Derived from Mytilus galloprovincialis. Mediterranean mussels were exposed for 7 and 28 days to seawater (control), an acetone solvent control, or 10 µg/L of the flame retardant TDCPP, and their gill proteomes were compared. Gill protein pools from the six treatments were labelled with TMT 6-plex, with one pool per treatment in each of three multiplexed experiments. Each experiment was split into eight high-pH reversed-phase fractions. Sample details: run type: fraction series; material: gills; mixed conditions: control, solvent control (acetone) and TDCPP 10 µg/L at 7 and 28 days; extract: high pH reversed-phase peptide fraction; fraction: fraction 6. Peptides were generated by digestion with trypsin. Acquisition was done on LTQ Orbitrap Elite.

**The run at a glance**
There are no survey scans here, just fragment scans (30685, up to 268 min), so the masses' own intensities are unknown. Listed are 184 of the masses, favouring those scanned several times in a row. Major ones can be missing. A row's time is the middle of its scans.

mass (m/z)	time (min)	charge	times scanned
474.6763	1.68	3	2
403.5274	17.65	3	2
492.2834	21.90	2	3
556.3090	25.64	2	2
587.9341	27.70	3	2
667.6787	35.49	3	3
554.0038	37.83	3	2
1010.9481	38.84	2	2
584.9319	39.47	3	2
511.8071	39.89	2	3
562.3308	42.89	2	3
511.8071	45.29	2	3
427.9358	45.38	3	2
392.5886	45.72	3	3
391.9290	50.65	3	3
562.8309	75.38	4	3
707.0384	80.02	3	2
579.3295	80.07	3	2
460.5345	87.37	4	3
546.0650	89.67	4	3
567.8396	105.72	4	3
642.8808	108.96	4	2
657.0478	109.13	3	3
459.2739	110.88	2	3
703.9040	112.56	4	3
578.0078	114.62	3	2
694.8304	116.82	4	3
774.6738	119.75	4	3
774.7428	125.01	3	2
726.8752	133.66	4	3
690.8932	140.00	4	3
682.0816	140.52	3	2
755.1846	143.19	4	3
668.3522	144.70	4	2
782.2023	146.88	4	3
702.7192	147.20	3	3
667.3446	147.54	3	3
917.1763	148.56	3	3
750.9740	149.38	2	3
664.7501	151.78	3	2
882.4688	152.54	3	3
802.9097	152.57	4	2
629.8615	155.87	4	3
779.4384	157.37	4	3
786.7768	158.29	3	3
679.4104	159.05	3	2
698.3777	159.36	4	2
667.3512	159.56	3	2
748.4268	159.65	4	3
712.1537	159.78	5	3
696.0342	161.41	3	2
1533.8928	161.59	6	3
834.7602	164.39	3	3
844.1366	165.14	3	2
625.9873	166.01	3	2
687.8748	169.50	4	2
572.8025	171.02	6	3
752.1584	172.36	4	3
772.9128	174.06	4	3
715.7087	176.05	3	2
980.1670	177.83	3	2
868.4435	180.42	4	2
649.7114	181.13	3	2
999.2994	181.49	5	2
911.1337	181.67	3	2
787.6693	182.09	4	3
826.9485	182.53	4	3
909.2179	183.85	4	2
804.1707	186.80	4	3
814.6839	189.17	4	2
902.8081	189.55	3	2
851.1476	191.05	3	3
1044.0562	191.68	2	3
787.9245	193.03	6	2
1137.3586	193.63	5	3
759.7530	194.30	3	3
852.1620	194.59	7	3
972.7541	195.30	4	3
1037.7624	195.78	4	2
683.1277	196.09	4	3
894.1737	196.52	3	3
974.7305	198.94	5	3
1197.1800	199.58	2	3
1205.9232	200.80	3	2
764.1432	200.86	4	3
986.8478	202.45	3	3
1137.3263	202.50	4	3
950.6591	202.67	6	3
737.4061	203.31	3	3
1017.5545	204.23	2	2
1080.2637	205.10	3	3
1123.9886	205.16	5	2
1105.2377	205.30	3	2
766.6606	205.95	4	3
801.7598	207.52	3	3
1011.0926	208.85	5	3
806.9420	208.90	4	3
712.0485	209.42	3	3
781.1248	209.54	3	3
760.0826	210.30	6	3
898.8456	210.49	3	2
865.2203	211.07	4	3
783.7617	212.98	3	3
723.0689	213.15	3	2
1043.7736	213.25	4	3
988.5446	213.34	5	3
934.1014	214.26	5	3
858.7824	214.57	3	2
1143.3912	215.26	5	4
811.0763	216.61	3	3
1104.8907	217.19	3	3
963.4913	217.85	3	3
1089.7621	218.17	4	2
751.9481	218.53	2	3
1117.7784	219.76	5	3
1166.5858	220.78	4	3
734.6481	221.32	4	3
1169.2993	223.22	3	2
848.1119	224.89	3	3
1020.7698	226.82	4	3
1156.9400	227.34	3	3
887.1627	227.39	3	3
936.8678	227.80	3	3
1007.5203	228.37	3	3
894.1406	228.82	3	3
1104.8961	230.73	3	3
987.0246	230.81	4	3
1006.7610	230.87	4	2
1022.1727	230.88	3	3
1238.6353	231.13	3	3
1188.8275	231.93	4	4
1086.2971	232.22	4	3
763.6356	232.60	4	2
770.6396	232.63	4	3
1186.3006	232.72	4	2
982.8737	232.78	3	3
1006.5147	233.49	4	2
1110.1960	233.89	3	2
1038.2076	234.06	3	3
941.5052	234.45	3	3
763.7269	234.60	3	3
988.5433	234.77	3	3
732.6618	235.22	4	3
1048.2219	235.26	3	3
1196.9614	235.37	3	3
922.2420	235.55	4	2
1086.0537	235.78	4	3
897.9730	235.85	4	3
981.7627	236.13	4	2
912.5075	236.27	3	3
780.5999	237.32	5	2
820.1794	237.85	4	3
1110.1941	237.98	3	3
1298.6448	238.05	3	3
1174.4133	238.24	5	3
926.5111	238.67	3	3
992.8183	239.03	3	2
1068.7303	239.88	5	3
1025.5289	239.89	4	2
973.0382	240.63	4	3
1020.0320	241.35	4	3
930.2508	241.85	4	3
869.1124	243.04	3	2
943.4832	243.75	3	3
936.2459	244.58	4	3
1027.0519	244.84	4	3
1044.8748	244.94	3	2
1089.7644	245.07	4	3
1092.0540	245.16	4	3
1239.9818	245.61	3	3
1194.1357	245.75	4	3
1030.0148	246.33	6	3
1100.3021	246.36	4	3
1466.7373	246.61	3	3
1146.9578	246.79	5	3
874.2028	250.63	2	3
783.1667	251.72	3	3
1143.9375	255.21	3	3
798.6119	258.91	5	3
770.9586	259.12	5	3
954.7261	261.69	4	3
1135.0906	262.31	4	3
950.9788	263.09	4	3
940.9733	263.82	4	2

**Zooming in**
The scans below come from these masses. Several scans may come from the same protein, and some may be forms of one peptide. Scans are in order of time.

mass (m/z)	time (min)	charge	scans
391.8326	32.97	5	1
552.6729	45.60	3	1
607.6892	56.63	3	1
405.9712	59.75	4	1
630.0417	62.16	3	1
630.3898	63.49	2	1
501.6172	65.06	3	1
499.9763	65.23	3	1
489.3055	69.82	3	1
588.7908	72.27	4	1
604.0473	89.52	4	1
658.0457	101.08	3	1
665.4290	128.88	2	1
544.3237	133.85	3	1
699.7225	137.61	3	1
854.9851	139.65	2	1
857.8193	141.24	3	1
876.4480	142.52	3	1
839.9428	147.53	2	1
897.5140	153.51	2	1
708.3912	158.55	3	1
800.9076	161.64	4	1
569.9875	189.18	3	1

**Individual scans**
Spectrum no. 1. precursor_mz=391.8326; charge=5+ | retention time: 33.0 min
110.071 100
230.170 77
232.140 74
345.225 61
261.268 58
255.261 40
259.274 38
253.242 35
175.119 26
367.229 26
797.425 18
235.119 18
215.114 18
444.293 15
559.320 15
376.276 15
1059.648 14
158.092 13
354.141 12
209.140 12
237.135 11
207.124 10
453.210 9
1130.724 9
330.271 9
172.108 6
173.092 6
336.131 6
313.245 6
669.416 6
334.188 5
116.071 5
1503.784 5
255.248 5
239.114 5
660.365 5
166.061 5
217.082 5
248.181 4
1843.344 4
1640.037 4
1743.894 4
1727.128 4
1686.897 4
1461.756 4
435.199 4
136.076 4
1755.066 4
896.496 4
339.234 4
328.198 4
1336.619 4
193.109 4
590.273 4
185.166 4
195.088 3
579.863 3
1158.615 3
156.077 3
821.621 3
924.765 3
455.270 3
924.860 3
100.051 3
Best candidate: [TMT6plex]-HTK[TMT6plex]PHVHTDVIGR (prob. 99%)
From: Uncharacterized protein (MGAL_10B021404, A0A8B6H4Z9)
Fragment annotation: 110.071 imm H | 158.092 y1-NH3 | 175.119 y1 | 207.124 int PH-CO | 209.140 int HV-CO | 215.114 y2-NH3 | 217.082 int TD | 230.170 whole tag | 232.140 y2 | 235.119 int PH | 237.135 int HV | 239.114 int HT | 328.198 y3-NH3 | 334.188 int PHV | 336.131 int HTD-H2O | 339.234 a1 | 345.225 y3 | 354.141 int HTD | 367.229 b1 | 444.293 y4 | 453.210 int VHTD | 559.320 y5 | 579.863 b6++ | 660.365 y6 | 797.425 y7 | 896.496 y8 | 1059.648 b5

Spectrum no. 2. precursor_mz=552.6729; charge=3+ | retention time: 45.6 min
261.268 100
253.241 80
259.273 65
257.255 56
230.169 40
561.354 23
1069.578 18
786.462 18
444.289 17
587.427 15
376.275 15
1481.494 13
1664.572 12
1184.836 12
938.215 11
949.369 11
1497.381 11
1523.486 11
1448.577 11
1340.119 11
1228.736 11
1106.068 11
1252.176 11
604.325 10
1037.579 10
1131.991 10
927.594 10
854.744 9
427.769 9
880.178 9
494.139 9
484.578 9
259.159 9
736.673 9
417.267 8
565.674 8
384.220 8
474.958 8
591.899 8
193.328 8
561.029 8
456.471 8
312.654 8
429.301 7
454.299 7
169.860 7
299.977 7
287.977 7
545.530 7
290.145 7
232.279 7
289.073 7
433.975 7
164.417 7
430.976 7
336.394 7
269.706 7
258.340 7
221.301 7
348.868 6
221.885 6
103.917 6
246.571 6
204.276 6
Best candidate: [TMT6plex]-K[TMT6plex]PGEPQGQK[TMT6plex] (prob. 90%)
From: Uncharacterized protein (MGAL_10B090348, A0A8B6ECN3)
Fragment annotation: 230.169 whole tag | 376.275 y1 | 561.354 y3 | 587.427 b1 | 786.462 y5 | 1069.578 y8

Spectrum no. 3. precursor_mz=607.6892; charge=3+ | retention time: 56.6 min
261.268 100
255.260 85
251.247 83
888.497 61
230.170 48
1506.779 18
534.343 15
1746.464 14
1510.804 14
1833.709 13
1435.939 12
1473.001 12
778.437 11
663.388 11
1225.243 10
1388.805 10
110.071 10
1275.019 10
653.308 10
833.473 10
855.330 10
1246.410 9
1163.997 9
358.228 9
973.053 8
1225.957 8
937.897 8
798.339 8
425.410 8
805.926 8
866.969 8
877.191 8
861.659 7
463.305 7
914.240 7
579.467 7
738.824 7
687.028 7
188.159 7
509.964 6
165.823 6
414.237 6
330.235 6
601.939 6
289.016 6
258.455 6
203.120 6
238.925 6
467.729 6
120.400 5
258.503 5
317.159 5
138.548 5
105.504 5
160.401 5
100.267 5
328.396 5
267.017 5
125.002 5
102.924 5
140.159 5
Best candidate: [TMT6plex]-QSMK[TMT6plex]PQEASK[TMT6plex] (prob. 90%)
From: Uncharacterized protein (MGAL_10B021404, A0A8B6H4Z9)
Fragment annotation: 230.170 whole tag | 330.235 a1 | 358.228 b1 | 463.305 y2 | 534.343 y3 | 663.388 y4 | 888.497 y6

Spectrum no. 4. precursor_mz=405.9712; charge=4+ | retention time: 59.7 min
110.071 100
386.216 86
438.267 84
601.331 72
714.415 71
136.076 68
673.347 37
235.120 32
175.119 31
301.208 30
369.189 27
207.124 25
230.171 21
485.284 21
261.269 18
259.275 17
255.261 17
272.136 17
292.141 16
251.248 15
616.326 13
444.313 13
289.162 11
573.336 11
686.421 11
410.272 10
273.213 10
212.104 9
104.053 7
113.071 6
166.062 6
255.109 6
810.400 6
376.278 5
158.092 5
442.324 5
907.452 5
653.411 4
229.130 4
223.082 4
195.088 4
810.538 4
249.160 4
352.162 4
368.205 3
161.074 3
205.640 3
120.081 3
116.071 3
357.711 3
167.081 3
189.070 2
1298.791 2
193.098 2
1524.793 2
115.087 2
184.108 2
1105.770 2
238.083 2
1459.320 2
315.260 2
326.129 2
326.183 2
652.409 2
Best candidate: [TMT6plex]-AHYIPHGMVPNR (prob. 99%)
From: Uncharacterized protein (MGAL_10B021404, A0A8B6H4Z9)
Fragment annotation: 104.053 imm M | 110.071 imm H | 136.076 imm Y | 158.092 y1-NH3 | 161.074 int GM-CO | 175.119 y1 | 184.108 int PN-CO | 189.070 int GM | 195.088 int HG | 207.124 int PH-CO | 212.104 int PN | 230.171 whole tag | 235.120 int PH | 272.136 y2-NH3 | 273.213 a1 | 289.162 y2 | 292.141 int PHG | 301.208 b1 | 326.129 int HGM | 357.711 b4++ | 368.205 y3-H2O | 369.189 y3-NH3 | 386.216 y3 | 410.272 a2 | 438.267 b2 | 485.284 y4 | 573.336 a3 | 601.331 b3 | 616.326 y5 | 673.347 y6 | 686.421 a4 | 714.415 b4 | 810.400 y7 | 907.452 y8

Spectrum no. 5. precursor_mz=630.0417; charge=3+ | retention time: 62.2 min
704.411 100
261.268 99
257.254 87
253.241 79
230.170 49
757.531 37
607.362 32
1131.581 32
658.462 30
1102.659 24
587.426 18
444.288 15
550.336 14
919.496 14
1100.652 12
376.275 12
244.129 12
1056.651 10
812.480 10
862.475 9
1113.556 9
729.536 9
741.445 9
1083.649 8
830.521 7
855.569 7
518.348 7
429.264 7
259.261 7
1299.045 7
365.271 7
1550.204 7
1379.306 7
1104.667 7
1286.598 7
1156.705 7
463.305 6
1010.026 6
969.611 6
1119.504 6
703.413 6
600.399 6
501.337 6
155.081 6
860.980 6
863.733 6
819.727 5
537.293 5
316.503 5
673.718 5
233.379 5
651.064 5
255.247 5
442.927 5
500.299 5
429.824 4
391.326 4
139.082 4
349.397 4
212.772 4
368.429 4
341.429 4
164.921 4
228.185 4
Best candidate: [TMT6plex]-K[TMT6plex]AVPDGGTPGSSK[TMT6plex] (prob. 99%)
From: vesicle-fusing ATPase (MGAL_10B041428, A0A8B6GF72)
Fragment annotation: 230.170 whole tag | 376.275 y1 | 463.305 y2 | 550.336 y3 | 587.426 b1 | 607.362 y4 | 658.462 b2 | 704.411 y5 | 729.536 a3 | 757.531 b3 | 862.475 y7 | 919.496 y8 | 969.611 b5 | 1083.649 b7 | 1131.581 y10
Probable co-eluting peptide: [TMT6plex]-AQAQIAAK[TMT6plex], 2+, precursor 629.90. Ions: 429.264 b2 | 500.299 b3 | 518.348 y3 | 741.445 b5 | 812.480 b6 | 830.521 y6

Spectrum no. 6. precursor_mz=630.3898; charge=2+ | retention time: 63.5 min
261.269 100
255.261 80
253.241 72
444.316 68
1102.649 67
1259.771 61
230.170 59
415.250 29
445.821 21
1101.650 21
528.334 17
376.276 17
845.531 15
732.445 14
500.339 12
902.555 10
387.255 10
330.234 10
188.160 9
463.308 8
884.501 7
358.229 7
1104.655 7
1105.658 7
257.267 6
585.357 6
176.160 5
Best candidate: [TMT6plex]-QGITPASK[TMT6plex] (prob. 98%)
From: DNA helicase (MGAL_10B081820, A0A8B6G8E2)
Fragment annotation: 230.170 whole tag | 330.234 a1 | 358.229 b1 | 376.276 y1 | 387.255 a2 | 415.250 b2 | 463.308 y2 | 500.339 a3 | 528.334 b3 | 732.445 y5 | 845.531 y6 | 884.501 b7 | 902.555 y7 | 1259.771 parent

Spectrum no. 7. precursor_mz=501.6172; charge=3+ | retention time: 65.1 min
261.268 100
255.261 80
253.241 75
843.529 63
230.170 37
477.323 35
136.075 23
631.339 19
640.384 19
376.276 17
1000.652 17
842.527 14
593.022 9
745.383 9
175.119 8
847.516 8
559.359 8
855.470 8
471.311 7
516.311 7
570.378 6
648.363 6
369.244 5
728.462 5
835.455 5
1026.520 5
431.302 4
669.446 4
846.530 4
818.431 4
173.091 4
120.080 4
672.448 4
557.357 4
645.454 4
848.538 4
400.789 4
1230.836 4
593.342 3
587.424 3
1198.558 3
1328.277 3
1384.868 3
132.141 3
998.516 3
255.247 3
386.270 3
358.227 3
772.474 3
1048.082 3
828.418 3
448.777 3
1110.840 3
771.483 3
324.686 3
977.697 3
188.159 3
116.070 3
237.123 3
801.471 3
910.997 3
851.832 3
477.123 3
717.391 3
Best candidate: [TMT6plex]-RFDNTYTK[TMT6plex] (prob. 99%)
From: Uncharacterized protein (MGAL_10B030467, A0A8B6CKW7)
Fragment annotation: 120.080 imm F | 136.075 imm Y | 230.170 whole tag | 324.686 b3++ | 376.276 y1 | 386.270 b1 | 477.323 y2 | 516.311 b2-NH3 | 631.339 b3-NH3 | 640.384 y3 | 648.363 b3 | 745.383 b4-NH3 | 855.470 y5 | 1026.520 b6

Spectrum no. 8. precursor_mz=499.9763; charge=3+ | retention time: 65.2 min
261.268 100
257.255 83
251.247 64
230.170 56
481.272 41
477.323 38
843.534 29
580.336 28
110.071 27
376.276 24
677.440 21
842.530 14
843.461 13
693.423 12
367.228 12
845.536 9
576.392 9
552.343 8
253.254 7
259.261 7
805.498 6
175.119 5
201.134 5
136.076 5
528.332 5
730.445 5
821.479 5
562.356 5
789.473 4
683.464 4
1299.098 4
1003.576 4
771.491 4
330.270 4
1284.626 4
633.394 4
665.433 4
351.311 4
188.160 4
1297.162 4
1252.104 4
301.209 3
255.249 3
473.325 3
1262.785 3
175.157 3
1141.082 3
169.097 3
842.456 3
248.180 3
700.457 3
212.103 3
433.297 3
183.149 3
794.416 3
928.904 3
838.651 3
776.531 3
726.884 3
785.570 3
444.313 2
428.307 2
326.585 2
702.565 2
Best candidate: [TMT6plex]-HNVIQTVTK[TMT6plex] (prob. 99%)
From: Uncharacterized protein (MGAL_10B021404, A0A8B6H4Z9)
Fragment annotation: 110.071 imm H | 230.170 whole tag | 367.228 b1 | 376.276 y1 | 477.323 y2 | 481.272 b2 | 552.343 a3 | 576.392 y3 | 580.336 b3 | 665.433 a4 | 677.440 y4 | 693.423 b4 | 805.498 y5 | 821.479 b5

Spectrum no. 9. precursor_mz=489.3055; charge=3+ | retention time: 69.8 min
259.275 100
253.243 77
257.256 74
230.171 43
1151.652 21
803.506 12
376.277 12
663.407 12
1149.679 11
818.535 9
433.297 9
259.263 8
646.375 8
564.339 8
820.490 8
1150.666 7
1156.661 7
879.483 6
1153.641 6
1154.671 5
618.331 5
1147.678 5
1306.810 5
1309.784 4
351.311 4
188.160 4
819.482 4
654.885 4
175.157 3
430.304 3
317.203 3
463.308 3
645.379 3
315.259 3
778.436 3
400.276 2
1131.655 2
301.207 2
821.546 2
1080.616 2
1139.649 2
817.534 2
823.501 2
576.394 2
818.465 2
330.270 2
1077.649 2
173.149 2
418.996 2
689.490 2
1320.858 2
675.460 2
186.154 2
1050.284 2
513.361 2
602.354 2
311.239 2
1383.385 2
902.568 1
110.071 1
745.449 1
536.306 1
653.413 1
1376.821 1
Best candidate: [TMT6plex]-K[TMT6plex]TDVMGK[TMT6plex] (prob. 90%)
From: Endophilin-A (MGAL_10B082598, A0A8B6HC05)
Fragment annotation: 230.171 whole tag | 376.277 y1 | 433.297 y2 | 564.339 y3 | 646.375 y4-NH3 | 663.407 y4 | 778.436 y5 | 803.506 b3 | 879.483 y6 | 902.568 b4

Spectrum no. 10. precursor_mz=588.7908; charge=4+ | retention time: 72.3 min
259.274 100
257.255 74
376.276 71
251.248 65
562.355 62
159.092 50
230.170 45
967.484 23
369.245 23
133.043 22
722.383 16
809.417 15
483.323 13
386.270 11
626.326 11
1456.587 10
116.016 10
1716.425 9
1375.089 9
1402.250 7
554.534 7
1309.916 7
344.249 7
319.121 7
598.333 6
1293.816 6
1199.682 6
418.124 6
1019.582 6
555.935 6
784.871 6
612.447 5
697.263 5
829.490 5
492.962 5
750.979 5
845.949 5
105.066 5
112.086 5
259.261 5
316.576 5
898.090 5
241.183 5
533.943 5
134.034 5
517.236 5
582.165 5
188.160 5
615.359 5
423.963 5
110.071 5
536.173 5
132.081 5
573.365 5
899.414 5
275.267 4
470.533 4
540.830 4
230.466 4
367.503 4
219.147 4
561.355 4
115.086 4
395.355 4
Best candidate: [TMT6plex]-RPC[Carbamidomethyl]PAGMRDDGTSC[Carbamidomethyl]WK[TMT6plex] (prob. 90%)
From: a variant or close relative of Uncharacterized protein (MGAL_10B086648, A0A8B6DSF9)
Fragment annotation: 112.086 imm R-NH3 | 133.043 imm C(cam) | 159.092 imm W | 230.170 whole tag | 376.276 y1 | 386.270 b1 | 483.323 b2 | 562.355 y2 | 615.359 a3 | 626.326 b3-NH3 | 722.383 y3 | 809.417 y4 | 967.484 y6

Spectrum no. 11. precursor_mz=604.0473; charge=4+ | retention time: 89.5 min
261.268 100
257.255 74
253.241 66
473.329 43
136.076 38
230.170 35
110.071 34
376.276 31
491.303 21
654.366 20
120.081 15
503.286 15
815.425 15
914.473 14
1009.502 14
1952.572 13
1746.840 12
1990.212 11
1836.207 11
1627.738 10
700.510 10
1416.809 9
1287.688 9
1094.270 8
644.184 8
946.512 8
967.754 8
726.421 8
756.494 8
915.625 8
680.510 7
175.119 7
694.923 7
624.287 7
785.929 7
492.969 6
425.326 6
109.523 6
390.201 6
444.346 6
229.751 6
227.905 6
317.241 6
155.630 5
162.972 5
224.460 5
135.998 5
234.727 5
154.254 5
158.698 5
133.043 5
Best candidate: [TMT6plex]-C[Carbamidomethyl]LPSQHGHYFDSTYDK[TMT6plex] (prob. 90%)
From: Uncharacterized protein (MGAL_10B030467, A0A8B6CKW7)
Fragment annotation: 110.071 imm H | 120.081 imm F | 133.043 imm C(cam) | 136.076 imm Y | 230.170 whole tag | 376.276 y1 | 390.201 b1 | 491.303 y2 | 503.286 b2 | 654.366 y3 | 815.425 b5 | 1009.502 b7

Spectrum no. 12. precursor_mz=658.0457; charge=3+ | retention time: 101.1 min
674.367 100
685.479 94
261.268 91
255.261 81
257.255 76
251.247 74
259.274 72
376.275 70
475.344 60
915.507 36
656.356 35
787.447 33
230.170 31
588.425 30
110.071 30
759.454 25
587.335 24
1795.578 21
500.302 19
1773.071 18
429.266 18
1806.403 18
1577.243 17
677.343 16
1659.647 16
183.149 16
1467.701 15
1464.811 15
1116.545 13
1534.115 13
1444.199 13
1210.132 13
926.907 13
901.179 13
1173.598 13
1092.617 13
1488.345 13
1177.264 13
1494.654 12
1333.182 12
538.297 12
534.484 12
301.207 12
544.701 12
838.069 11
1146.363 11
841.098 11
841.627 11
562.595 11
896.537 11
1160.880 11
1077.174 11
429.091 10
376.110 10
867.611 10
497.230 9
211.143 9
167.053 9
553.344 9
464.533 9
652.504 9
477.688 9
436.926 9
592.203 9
Best candidate: [TMT6plex]-AQASSLQGGGSNPLVK[TMT6plex] (prob. 99%)
From: Uncharacterized protein (MGAL_10B049469, A0A8B6FHQ4)
Fragment annotation: 230.170 whole tag | 301.207 b1 | 376.275 y1 | 429.266 b2 | 475.344 y2 | 500.302 b3 | 587.335 b4 | 588.425 y3 | 656.356 b5-H2O | 674.367 b5 | 685.479 y4 | 759.454 a6 | 787.447 b6 | 915.507 b7 | 1173.598 b11

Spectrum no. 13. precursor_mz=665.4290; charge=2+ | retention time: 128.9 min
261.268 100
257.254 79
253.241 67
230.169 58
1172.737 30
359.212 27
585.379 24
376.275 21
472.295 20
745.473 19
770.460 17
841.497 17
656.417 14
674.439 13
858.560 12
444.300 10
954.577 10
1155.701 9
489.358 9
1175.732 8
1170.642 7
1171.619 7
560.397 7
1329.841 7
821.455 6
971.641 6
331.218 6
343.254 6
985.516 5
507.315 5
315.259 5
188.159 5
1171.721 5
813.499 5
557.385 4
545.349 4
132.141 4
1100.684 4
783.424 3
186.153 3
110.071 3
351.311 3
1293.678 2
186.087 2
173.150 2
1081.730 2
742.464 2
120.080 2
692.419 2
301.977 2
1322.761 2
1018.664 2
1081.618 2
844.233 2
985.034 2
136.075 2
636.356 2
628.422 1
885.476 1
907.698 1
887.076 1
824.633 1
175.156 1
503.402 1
Best candidate: [TMT6plex]-ELLANALK[TMT6plex] (prob. 99%)
From: Transcription elongation factor (MGAL_10B094385, A0A8B6FNQ5)
Fragment annotation: 230.169 whole tag | 331.218 a1 | 359.212 b1 | 376.275 y1 | 444.300 a2 | 472.295 b2 | 489.358 y2 | 557.385 a3 | 560.397 y3 | 585.379 b3 | 628.422 a4 | 656.417 b4 | 674.439 y4 | 742.464 a5 | 745.473 y5 | 770.460 b5 | 813.499 a6 | 841.497 b6 | 858.560 y6 | 954.577 b7 | 971.641 y7 | 1329.841 parent
Probable co-eluting peptide: [TMT6plex]-LTTFEMK[TMT6plex], 2+, precursor 664.39. Ions: 507.315 y2 | 545.349 b3 | 636.356 y3 | 692.419 b4 | 783.424 y4 | 821.455 b5 | 985.516 y6

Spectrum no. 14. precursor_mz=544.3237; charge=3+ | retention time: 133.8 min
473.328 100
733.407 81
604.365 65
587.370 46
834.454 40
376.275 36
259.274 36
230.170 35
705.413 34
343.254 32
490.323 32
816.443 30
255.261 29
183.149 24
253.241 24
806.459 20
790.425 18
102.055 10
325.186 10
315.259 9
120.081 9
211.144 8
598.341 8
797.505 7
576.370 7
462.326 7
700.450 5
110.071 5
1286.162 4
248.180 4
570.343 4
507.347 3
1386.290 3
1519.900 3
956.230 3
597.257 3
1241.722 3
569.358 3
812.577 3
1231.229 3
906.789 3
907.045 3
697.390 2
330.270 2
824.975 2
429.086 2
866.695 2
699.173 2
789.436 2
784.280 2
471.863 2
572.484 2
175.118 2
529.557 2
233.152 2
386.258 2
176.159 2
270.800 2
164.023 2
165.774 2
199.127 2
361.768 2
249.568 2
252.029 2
Best candidate: [TMT6plex]-LFNETPINPK[TMT6plex] (prob. 99%)
From: Coatomer subunit gamma (MGAL_10B001934, A0A8B6BSR2)
Fragment annotation: 102.055 imm E | 120.081 imm F | 183.149 int PI-CO | 211.144 int PI | 230.170 whole tag | 315.259 a1 | 325.186 int PIN | 343.254 b1 | 376.275 y1 | 462.326 a2 | 473.328 y2 | 490.323 b2 | 569.358 y3-H2O | 570.343 y3-NH3 | 576.370 a3 | 587.370 y3 | 604.365 b3 | 700.450 y4 | 705.413 a4 | 733.407 b4 | 797.505 y5 | 806.459 a5 | 816.443 b5-H2O | 834.454 b5

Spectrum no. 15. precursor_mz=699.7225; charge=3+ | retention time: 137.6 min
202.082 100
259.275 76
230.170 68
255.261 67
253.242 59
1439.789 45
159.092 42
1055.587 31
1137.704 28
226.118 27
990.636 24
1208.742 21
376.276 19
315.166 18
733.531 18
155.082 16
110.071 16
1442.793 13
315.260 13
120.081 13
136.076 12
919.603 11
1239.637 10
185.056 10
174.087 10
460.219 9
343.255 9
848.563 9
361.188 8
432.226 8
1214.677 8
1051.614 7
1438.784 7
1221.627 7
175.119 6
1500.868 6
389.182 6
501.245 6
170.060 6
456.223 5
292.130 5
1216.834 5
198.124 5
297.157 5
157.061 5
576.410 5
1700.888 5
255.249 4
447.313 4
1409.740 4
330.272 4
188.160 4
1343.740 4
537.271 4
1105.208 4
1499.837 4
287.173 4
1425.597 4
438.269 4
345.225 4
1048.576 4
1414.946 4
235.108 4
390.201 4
Best candidate: SNLWPGAYAFAADK[TMT6plex]K[TMT6plex] (prob. 99%)
From: Radial spoke head protein 4A (MGAL_10B056313, A0A8B6FT60)
Fragment annotation: 120.081 imm F | 136.076 imm Y | 159.092 imm W | 174.087 a2 | 185.056 b2-NH3 | 202.082 b2 | 226.118 int PGA | 230.170 whole tag | 287.173 a3 | 292.130 int GAY | 297.157 b3-H2O | 315.166 b3 | 361.188 int AFAA | 376.276 y1 | 389.182 int PGAY | 460.219 int PGAYA | 501.245 b4 | 733.531 y2 | 848.563 y3 | 919.603 y4 | 990.636 y5 | 1137.704 y6 | 1208.742 y7

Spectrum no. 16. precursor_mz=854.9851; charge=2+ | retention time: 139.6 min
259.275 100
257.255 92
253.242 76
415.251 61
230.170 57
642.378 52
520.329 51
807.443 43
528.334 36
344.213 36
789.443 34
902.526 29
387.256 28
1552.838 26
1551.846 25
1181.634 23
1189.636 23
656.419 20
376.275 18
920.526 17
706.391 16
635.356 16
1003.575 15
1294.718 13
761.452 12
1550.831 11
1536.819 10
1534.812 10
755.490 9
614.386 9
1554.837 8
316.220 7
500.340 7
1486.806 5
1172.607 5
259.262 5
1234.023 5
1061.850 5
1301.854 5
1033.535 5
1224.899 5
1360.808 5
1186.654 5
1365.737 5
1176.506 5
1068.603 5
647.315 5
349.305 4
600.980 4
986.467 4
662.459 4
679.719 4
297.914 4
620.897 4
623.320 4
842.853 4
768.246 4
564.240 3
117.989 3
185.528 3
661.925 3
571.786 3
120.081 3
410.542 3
Best candidate: [TMT6plex]-NAINFLTADGSK[TMT6plex] (prob. 99%)
From: Endoplasmic reticulum resident protein 44 (MGAL_10B003642, A0A8B6H228)
Fragment annotation: 120.081 imm F | 230.170 whole tag | 316.220 a1 | 344.213 b1 | 376.275 y1 | 387.256 a2 | 415.251 b2 | 500.340 a3 | 520.329 y3 | 528.334 b3 | 614.386 a4 | 635.356 y4 | 642.378 b4 | 706.391 y5 | 761.452 a5 | 789.443 b5 | 807.443 y6 | 902.526 b6 | 920.526 y7 | 1003.575 b7 | 1172.607 b9-NH3 | 1181.634 y9 | 1189.636 b9 | 1294.718 y10

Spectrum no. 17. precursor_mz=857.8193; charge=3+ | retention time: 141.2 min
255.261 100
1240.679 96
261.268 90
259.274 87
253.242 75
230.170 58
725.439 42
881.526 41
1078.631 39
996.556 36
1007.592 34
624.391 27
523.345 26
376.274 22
Best candidate: [TMT6plex]-EQYK[TMT6plex]APGVPFDGVTTFK[TMT6plex] (prob. 99%)
From: Uncharacterized protein (MGAL_10B021404, A0A8B6H4Z9)
Fragment annotation: 230.170 whole tag | 376.274 y1 | 523.345 y2 | 624.391 y3 | 725.439 y4 | 881.526 y6 | 996.556 y7 | 1007.592 b4 | 1078.631 b5 | 1240.679 y9

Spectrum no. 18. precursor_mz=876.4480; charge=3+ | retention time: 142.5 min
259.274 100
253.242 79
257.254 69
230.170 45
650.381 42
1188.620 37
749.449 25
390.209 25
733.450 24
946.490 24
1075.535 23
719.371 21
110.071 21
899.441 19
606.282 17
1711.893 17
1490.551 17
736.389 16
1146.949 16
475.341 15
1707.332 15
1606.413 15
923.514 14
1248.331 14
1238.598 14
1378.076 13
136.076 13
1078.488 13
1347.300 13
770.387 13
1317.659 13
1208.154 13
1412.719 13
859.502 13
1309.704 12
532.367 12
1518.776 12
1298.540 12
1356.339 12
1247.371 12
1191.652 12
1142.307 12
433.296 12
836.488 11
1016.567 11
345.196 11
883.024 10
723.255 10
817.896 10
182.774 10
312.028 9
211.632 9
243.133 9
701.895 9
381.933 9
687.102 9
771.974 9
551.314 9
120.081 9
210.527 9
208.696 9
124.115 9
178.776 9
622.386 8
Best candidate: [TMT6plex]-HPSVVSSC[Carbamidomethyl]NLELENLITDTNR (prob. 99%)
From: Coatomer subunit gamma (MGAL_10B001934, A0A8B6BSR2)
Fragment annotation: 110.071 imm H | 230.170 whole tag | 390.209 y3 | 551.314 b3 | 606.282 y5 | 622.386 a4 | 650.381 b4 | 719.371 y6 | 749.449 b5 | 836.488 b6 | 923.514 b7 | 946.490 y8 | 1075.535 y9 | 1188.620 y10 | 1317.659 y11

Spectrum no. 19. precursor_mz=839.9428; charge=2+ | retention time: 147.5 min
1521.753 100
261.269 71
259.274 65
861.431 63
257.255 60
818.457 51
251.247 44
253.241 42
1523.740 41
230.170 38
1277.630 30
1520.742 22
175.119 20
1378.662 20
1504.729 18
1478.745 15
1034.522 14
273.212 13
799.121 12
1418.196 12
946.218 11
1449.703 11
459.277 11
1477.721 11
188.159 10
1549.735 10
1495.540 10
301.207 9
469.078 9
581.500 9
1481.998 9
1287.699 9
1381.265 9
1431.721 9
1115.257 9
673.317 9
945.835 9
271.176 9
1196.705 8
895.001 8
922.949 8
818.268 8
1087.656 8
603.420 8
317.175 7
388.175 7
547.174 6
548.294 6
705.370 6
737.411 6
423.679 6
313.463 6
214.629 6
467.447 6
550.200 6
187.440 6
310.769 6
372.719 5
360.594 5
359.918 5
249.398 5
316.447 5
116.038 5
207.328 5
Best candidate: [TMT6plex]-ATGWTDINTAMLR (prob. 99%)
From: Calpain-5 (MGAL_10B035565, A0A8B6C5I5)
Fragment annotation: 175.119 y1 | 230.170 whole tag | 271.176 y2-NH3 | 273.212 a1 | 301.207 b1 | 459.277 b3 | 705.370 y6 | 818.457 y7 | 861.431 b6 | 1034.522 y9 | 1277.630 y11

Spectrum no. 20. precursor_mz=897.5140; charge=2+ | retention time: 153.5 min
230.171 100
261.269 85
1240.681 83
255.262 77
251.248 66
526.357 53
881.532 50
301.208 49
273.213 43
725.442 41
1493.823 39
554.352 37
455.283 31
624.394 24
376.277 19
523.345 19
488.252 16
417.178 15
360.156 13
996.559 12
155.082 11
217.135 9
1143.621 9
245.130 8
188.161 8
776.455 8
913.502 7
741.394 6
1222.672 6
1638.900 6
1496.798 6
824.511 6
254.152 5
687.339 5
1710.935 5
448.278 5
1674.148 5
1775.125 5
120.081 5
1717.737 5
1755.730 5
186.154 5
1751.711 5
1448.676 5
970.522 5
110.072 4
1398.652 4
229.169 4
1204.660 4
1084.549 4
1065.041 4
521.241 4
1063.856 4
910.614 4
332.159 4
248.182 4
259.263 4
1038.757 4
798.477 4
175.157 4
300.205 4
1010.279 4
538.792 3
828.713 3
Compared with scan 17, this peptide measures about 777.42 Da lighter. Recurring here: scan 17's y1, y2, y3, y4, y6, y7 and y9. Moved by the same mass: that scan's b5 to 301.208 (b1 here).
Best candidate: [TMT6plex]-APGVPFDGVTTFK[TMT6plex] (prob. 99%)
From: Uncharacterized protein (MGAL_10B021404, A0A8B6H4Z9)
Fragment annotation: 120.081 imm F | 155.082 int PG | 217.135 int PF-CO | 230.171 whole tag | 245.130 int PF | 254.152 int PGV | 273.213 a1 | 301.208 b1 | 360.156 int PFD | 376.277 y1 | 417.178 int PFDG | 455.283 b3 | 523.345 y2 | 526.357 a4 | 554.352 b4 | 624.394 y3 | 725.442 y4 | 798.477 b6 | 824.511 y5 | 881.532 y6 | 913.502 b7 | 970.522 b8 | 996.559 y7 | 1143.621 y8 | 1222.672 y9-H2O | 1240.681 y9 | 1493.823 y12

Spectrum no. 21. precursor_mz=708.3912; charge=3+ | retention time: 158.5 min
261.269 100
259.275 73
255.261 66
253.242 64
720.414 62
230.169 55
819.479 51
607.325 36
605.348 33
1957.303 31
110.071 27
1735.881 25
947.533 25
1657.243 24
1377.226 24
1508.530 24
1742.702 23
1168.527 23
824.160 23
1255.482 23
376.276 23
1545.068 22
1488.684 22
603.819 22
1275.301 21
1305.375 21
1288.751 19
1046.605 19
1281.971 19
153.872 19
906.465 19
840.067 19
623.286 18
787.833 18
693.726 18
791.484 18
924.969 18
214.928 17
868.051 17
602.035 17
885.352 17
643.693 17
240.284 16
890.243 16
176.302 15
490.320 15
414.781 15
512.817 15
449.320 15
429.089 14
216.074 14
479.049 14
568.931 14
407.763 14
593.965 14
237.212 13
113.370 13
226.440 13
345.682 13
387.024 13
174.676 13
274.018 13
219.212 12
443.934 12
Best candidate: [TMT6plex]-TEFLVQMQGVGVDNK[TMT6plex] (prob. 99%)
From: vesicle-fusing ATPase (MGAL_10B041428, A0A8B6GF72)
Fragment annotation: 230.169 whole tag | 376.276 y1 | 490.320 y2 | 605.348 y3 | 607.325 b3 | 720.414 b4 | 791.484 a5 | 819.479 b5 | 947.533 b6

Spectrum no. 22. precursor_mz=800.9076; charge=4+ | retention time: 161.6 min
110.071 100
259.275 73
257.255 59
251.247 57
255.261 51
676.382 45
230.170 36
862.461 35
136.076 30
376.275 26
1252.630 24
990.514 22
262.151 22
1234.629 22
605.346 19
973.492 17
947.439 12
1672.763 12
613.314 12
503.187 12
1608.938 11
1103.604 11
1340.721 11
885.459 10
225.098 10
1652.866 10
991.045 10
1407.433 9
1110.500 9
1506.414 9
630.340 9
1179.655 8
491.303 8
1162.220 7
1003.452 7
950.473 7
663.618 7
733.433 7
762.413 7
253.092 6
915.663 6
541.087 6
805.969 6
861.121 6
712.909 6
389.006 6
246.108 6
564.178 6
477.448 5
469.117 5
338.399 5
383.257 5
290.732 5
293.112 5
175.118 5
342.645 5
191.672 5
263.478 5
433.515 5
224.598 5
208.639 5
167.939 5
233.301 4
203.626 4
Best candidate: [TMT6plex]-REDLTYTGSLVSYDHMIQWANDK[TMT6plex] (prob. 90%)
From: Endoplasmic reticulum resident protein 44 (MGAL_10B003642, A0A8B6H228)
Fragment annotation: 110.071 imm H | 136.076 imm Y | 230.170 whole tag | 246.108 int TGS | 376.275 y1 | 491.303 y2 | 503.187 int SYDH | 605.346 y3 | 613.314 b3-NH3 | 630.340 b3 | 676.382 y4 | 862.461 y5 | 973.492 y6-NH3 | 990.514 y6 | 1103.604 y7 | 1252.630 b9

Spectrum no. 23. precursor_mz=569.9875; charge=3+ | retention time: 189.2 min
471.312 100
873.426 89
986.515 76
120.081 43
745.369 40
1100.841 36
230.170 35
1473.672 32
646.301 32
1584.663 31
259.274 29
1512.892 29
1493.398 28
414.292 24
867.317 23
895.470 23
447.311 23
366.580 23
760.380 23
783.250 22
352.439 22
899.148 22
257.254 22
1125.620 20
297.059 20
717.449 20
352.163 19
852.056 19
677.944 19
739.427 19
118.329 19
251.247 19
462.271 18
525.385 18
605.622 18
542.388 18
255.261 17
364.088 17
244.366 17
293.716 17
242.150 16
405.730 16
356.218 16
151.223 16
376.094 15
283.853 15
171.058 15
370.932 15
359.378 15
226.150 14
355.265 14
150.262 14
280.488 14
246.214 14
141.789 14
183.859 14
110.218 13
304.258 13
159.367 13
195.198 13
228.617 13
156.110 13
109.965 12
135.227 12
Best candidate: [TMT6plex]-WDDVAGLFQAK[TMT6plex] (prob. 95%)
From: vesicle-fusing ATPase (MGAL_10B041428, A0A8B6GF72)
Fragment annotation: 120.081 imm F | 230.170 whole tag | 242.150 int AGL | 447.311 y2 | 646.301 b3 | 745.369 b4 | 873.426 b6 | 986.515 b7

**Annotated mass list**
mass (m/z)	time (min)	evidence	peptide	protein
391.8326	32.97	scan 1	[TMT6plex]-HTK[TMT6plex]PHVHTDVIGR	Uncharacterized protein (A0A8B6H4Z9)
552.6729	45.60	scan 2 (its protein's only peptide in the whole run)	[TMT6plex]-K[TMT6plex]PGEPQGQK[TMT6plex]	Uncharacterized protein (A0A8B6ECN3) (rests on one peptide)
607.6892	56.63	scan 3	[TMT6plex]-QSMK[TMT6plex]PQEASK[TMT6plex]	Uncharacterized protein (A0A8B6H4Z9)
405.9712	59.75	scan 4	[TMT6plex]-AHYIPHGMVPNR	Uncharacterized protein (A0A8B6H4Z9)
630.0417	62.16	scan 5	[TMT6plex]-K[TMT6plex]AVPDGGTPGSSK[TMT6plex]	vesicle-fusing ATPase (A0A8B6GF72)
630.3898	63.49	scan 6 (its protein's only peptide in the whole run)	[TMT6plex]-QGITPASK[TMT6plex]	DNA helicase (A0A8B6G8E2) (rests on one peptide)
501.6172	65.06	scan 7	[TMT6plex]-RFDNTYTK[TMT6plex]	Uncharacterized protein (A0A8B6CKW7)
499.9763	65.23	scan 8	[TMT6plex]-HNVIQTVTK[TMT6plex]	Uncharacterized protein (A0A8B6H4Z9)
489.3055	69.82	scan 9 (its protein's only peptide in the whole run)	[TMT6plex]-K[TMT6plex]TDVMGK[TMT6plex]	Endophilin-A (A0A8B6HC05) (rests on one peptide)
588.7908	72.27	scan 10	[TMT6plex]-RPC[Carbamidomethyl]PAGMRDDGTSC[Carbamidomethyl]WK[TMT6plex]	a variant or close relative of Uncharacterized protein (A0A8B6DSF9)
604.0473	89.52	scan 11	[TMT6plex]-C[Carbamidomethyl]LPSQHGHYFDSTYDK[TMT6plex]	Uncharacterized protein (A0A8B6CKW7)
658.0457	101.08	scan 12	[TMT6plex]-AQASSLQGGGSNPLVK[TMT6plex]	Uncharacterized protein (A0A8B6FHQ4)
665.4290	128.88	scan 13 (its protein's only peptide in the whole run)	[TMT6plex]-ELLANALK[TMT6plex]	Transcription elongation factor (A0A8B6FNQ5) (rests on one peptide)
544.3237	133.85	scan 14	[TMT6plex]-LFNETPINPK[TMT6plex]	Coatomer subunit gamma (A0A8B6BSR2)
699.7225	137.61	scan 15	SNLWPGAYAFAADK[TMT6plex]K[TMT6plex]	Radial spoke head protein 4A (A0A8B6FT60)
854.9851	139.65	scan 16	[TMT6plex]-NAINFLTADGSK[TMT6plex]	Endoplasmic reticulum resident protein 44 (A0A8B6H228)
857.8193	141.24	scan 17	[TMT6plex]-EQYK[TMT6plex]APGVPFDGVTTFK[TMT6plex]	Uncharacterized protein (A0A8B6H4Z9)
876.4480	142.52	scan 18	[TMT6plex]-HPSVVSSC[Carbamidomethyl]NLELENLITDTNR	Coatomer subunit gamma (A0A8B6BSR2)
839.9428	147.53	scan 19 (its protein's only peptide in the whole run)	[TMT6plex]-ATGWTDINTAMLR	Calpain-5 (A0A8B6C5I5) (rests on one peptide)
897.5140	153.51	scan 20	[TMT6plex]-APGVPFDGVTTFK[TMT6plex]	Uncharacterized protein (A0A8B6H4Z9)
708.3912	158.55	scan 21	[TMT6plex]-TEFLVQMQGVGVDNK[TMT6plex]	vesicle-fusing ATPase (A0A8B6GF72)
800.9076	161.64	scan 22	[TMT6plex]-REDLTYTGSLVSYDHMIQWANDK[TMT6plex]	Endoplasmic reticulum resident protein 44 (A0A8B6H228)
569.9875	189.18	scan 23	[TMT6plex]-WDDVAGLFQAK[TMT6plex]	vesicle-fusing ATPase (A0A8B6GF72)

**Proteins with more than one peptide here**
- Scans 1, 3, 4, 8, 17 and 20: 6 peptides of Uncharacterized protein (MGAL_10B021404, A0A8B6H4Z9). These scans cover residues 13-25, 182-191, 221-237, 372-383 and 431-439 of its 449 residues.
- Scans 5, 21 and 23: 3 peptides of vesicle-fusing ATPase (MGAL_10B041428, A0A8B6GF72). These scans cover residues 96-108, 149-159 and 272-286 of its 460 residues.
- Scans 7 and 11: 2 peptides of Uncharacterized protein (MGAL_10B030467, A0A8B6CKW7). These scans cover residues 62-69 and 73-88 of its 157 residues.
- Scans 14 and 18: 2 peptides of Coatomer subunit gamma (MGAL_10B001934, A0A8B6BSR2). These scans cover residues 33-42 and 318-338 of its 874 residues.
- Scans 16 and 22: 2 peptides of Endoplasmic reticulum resident protein 44 (MGAL_10B003642, A0A8B6H228). These scans cover residues 217-239 and 291-302 of its 426 residues.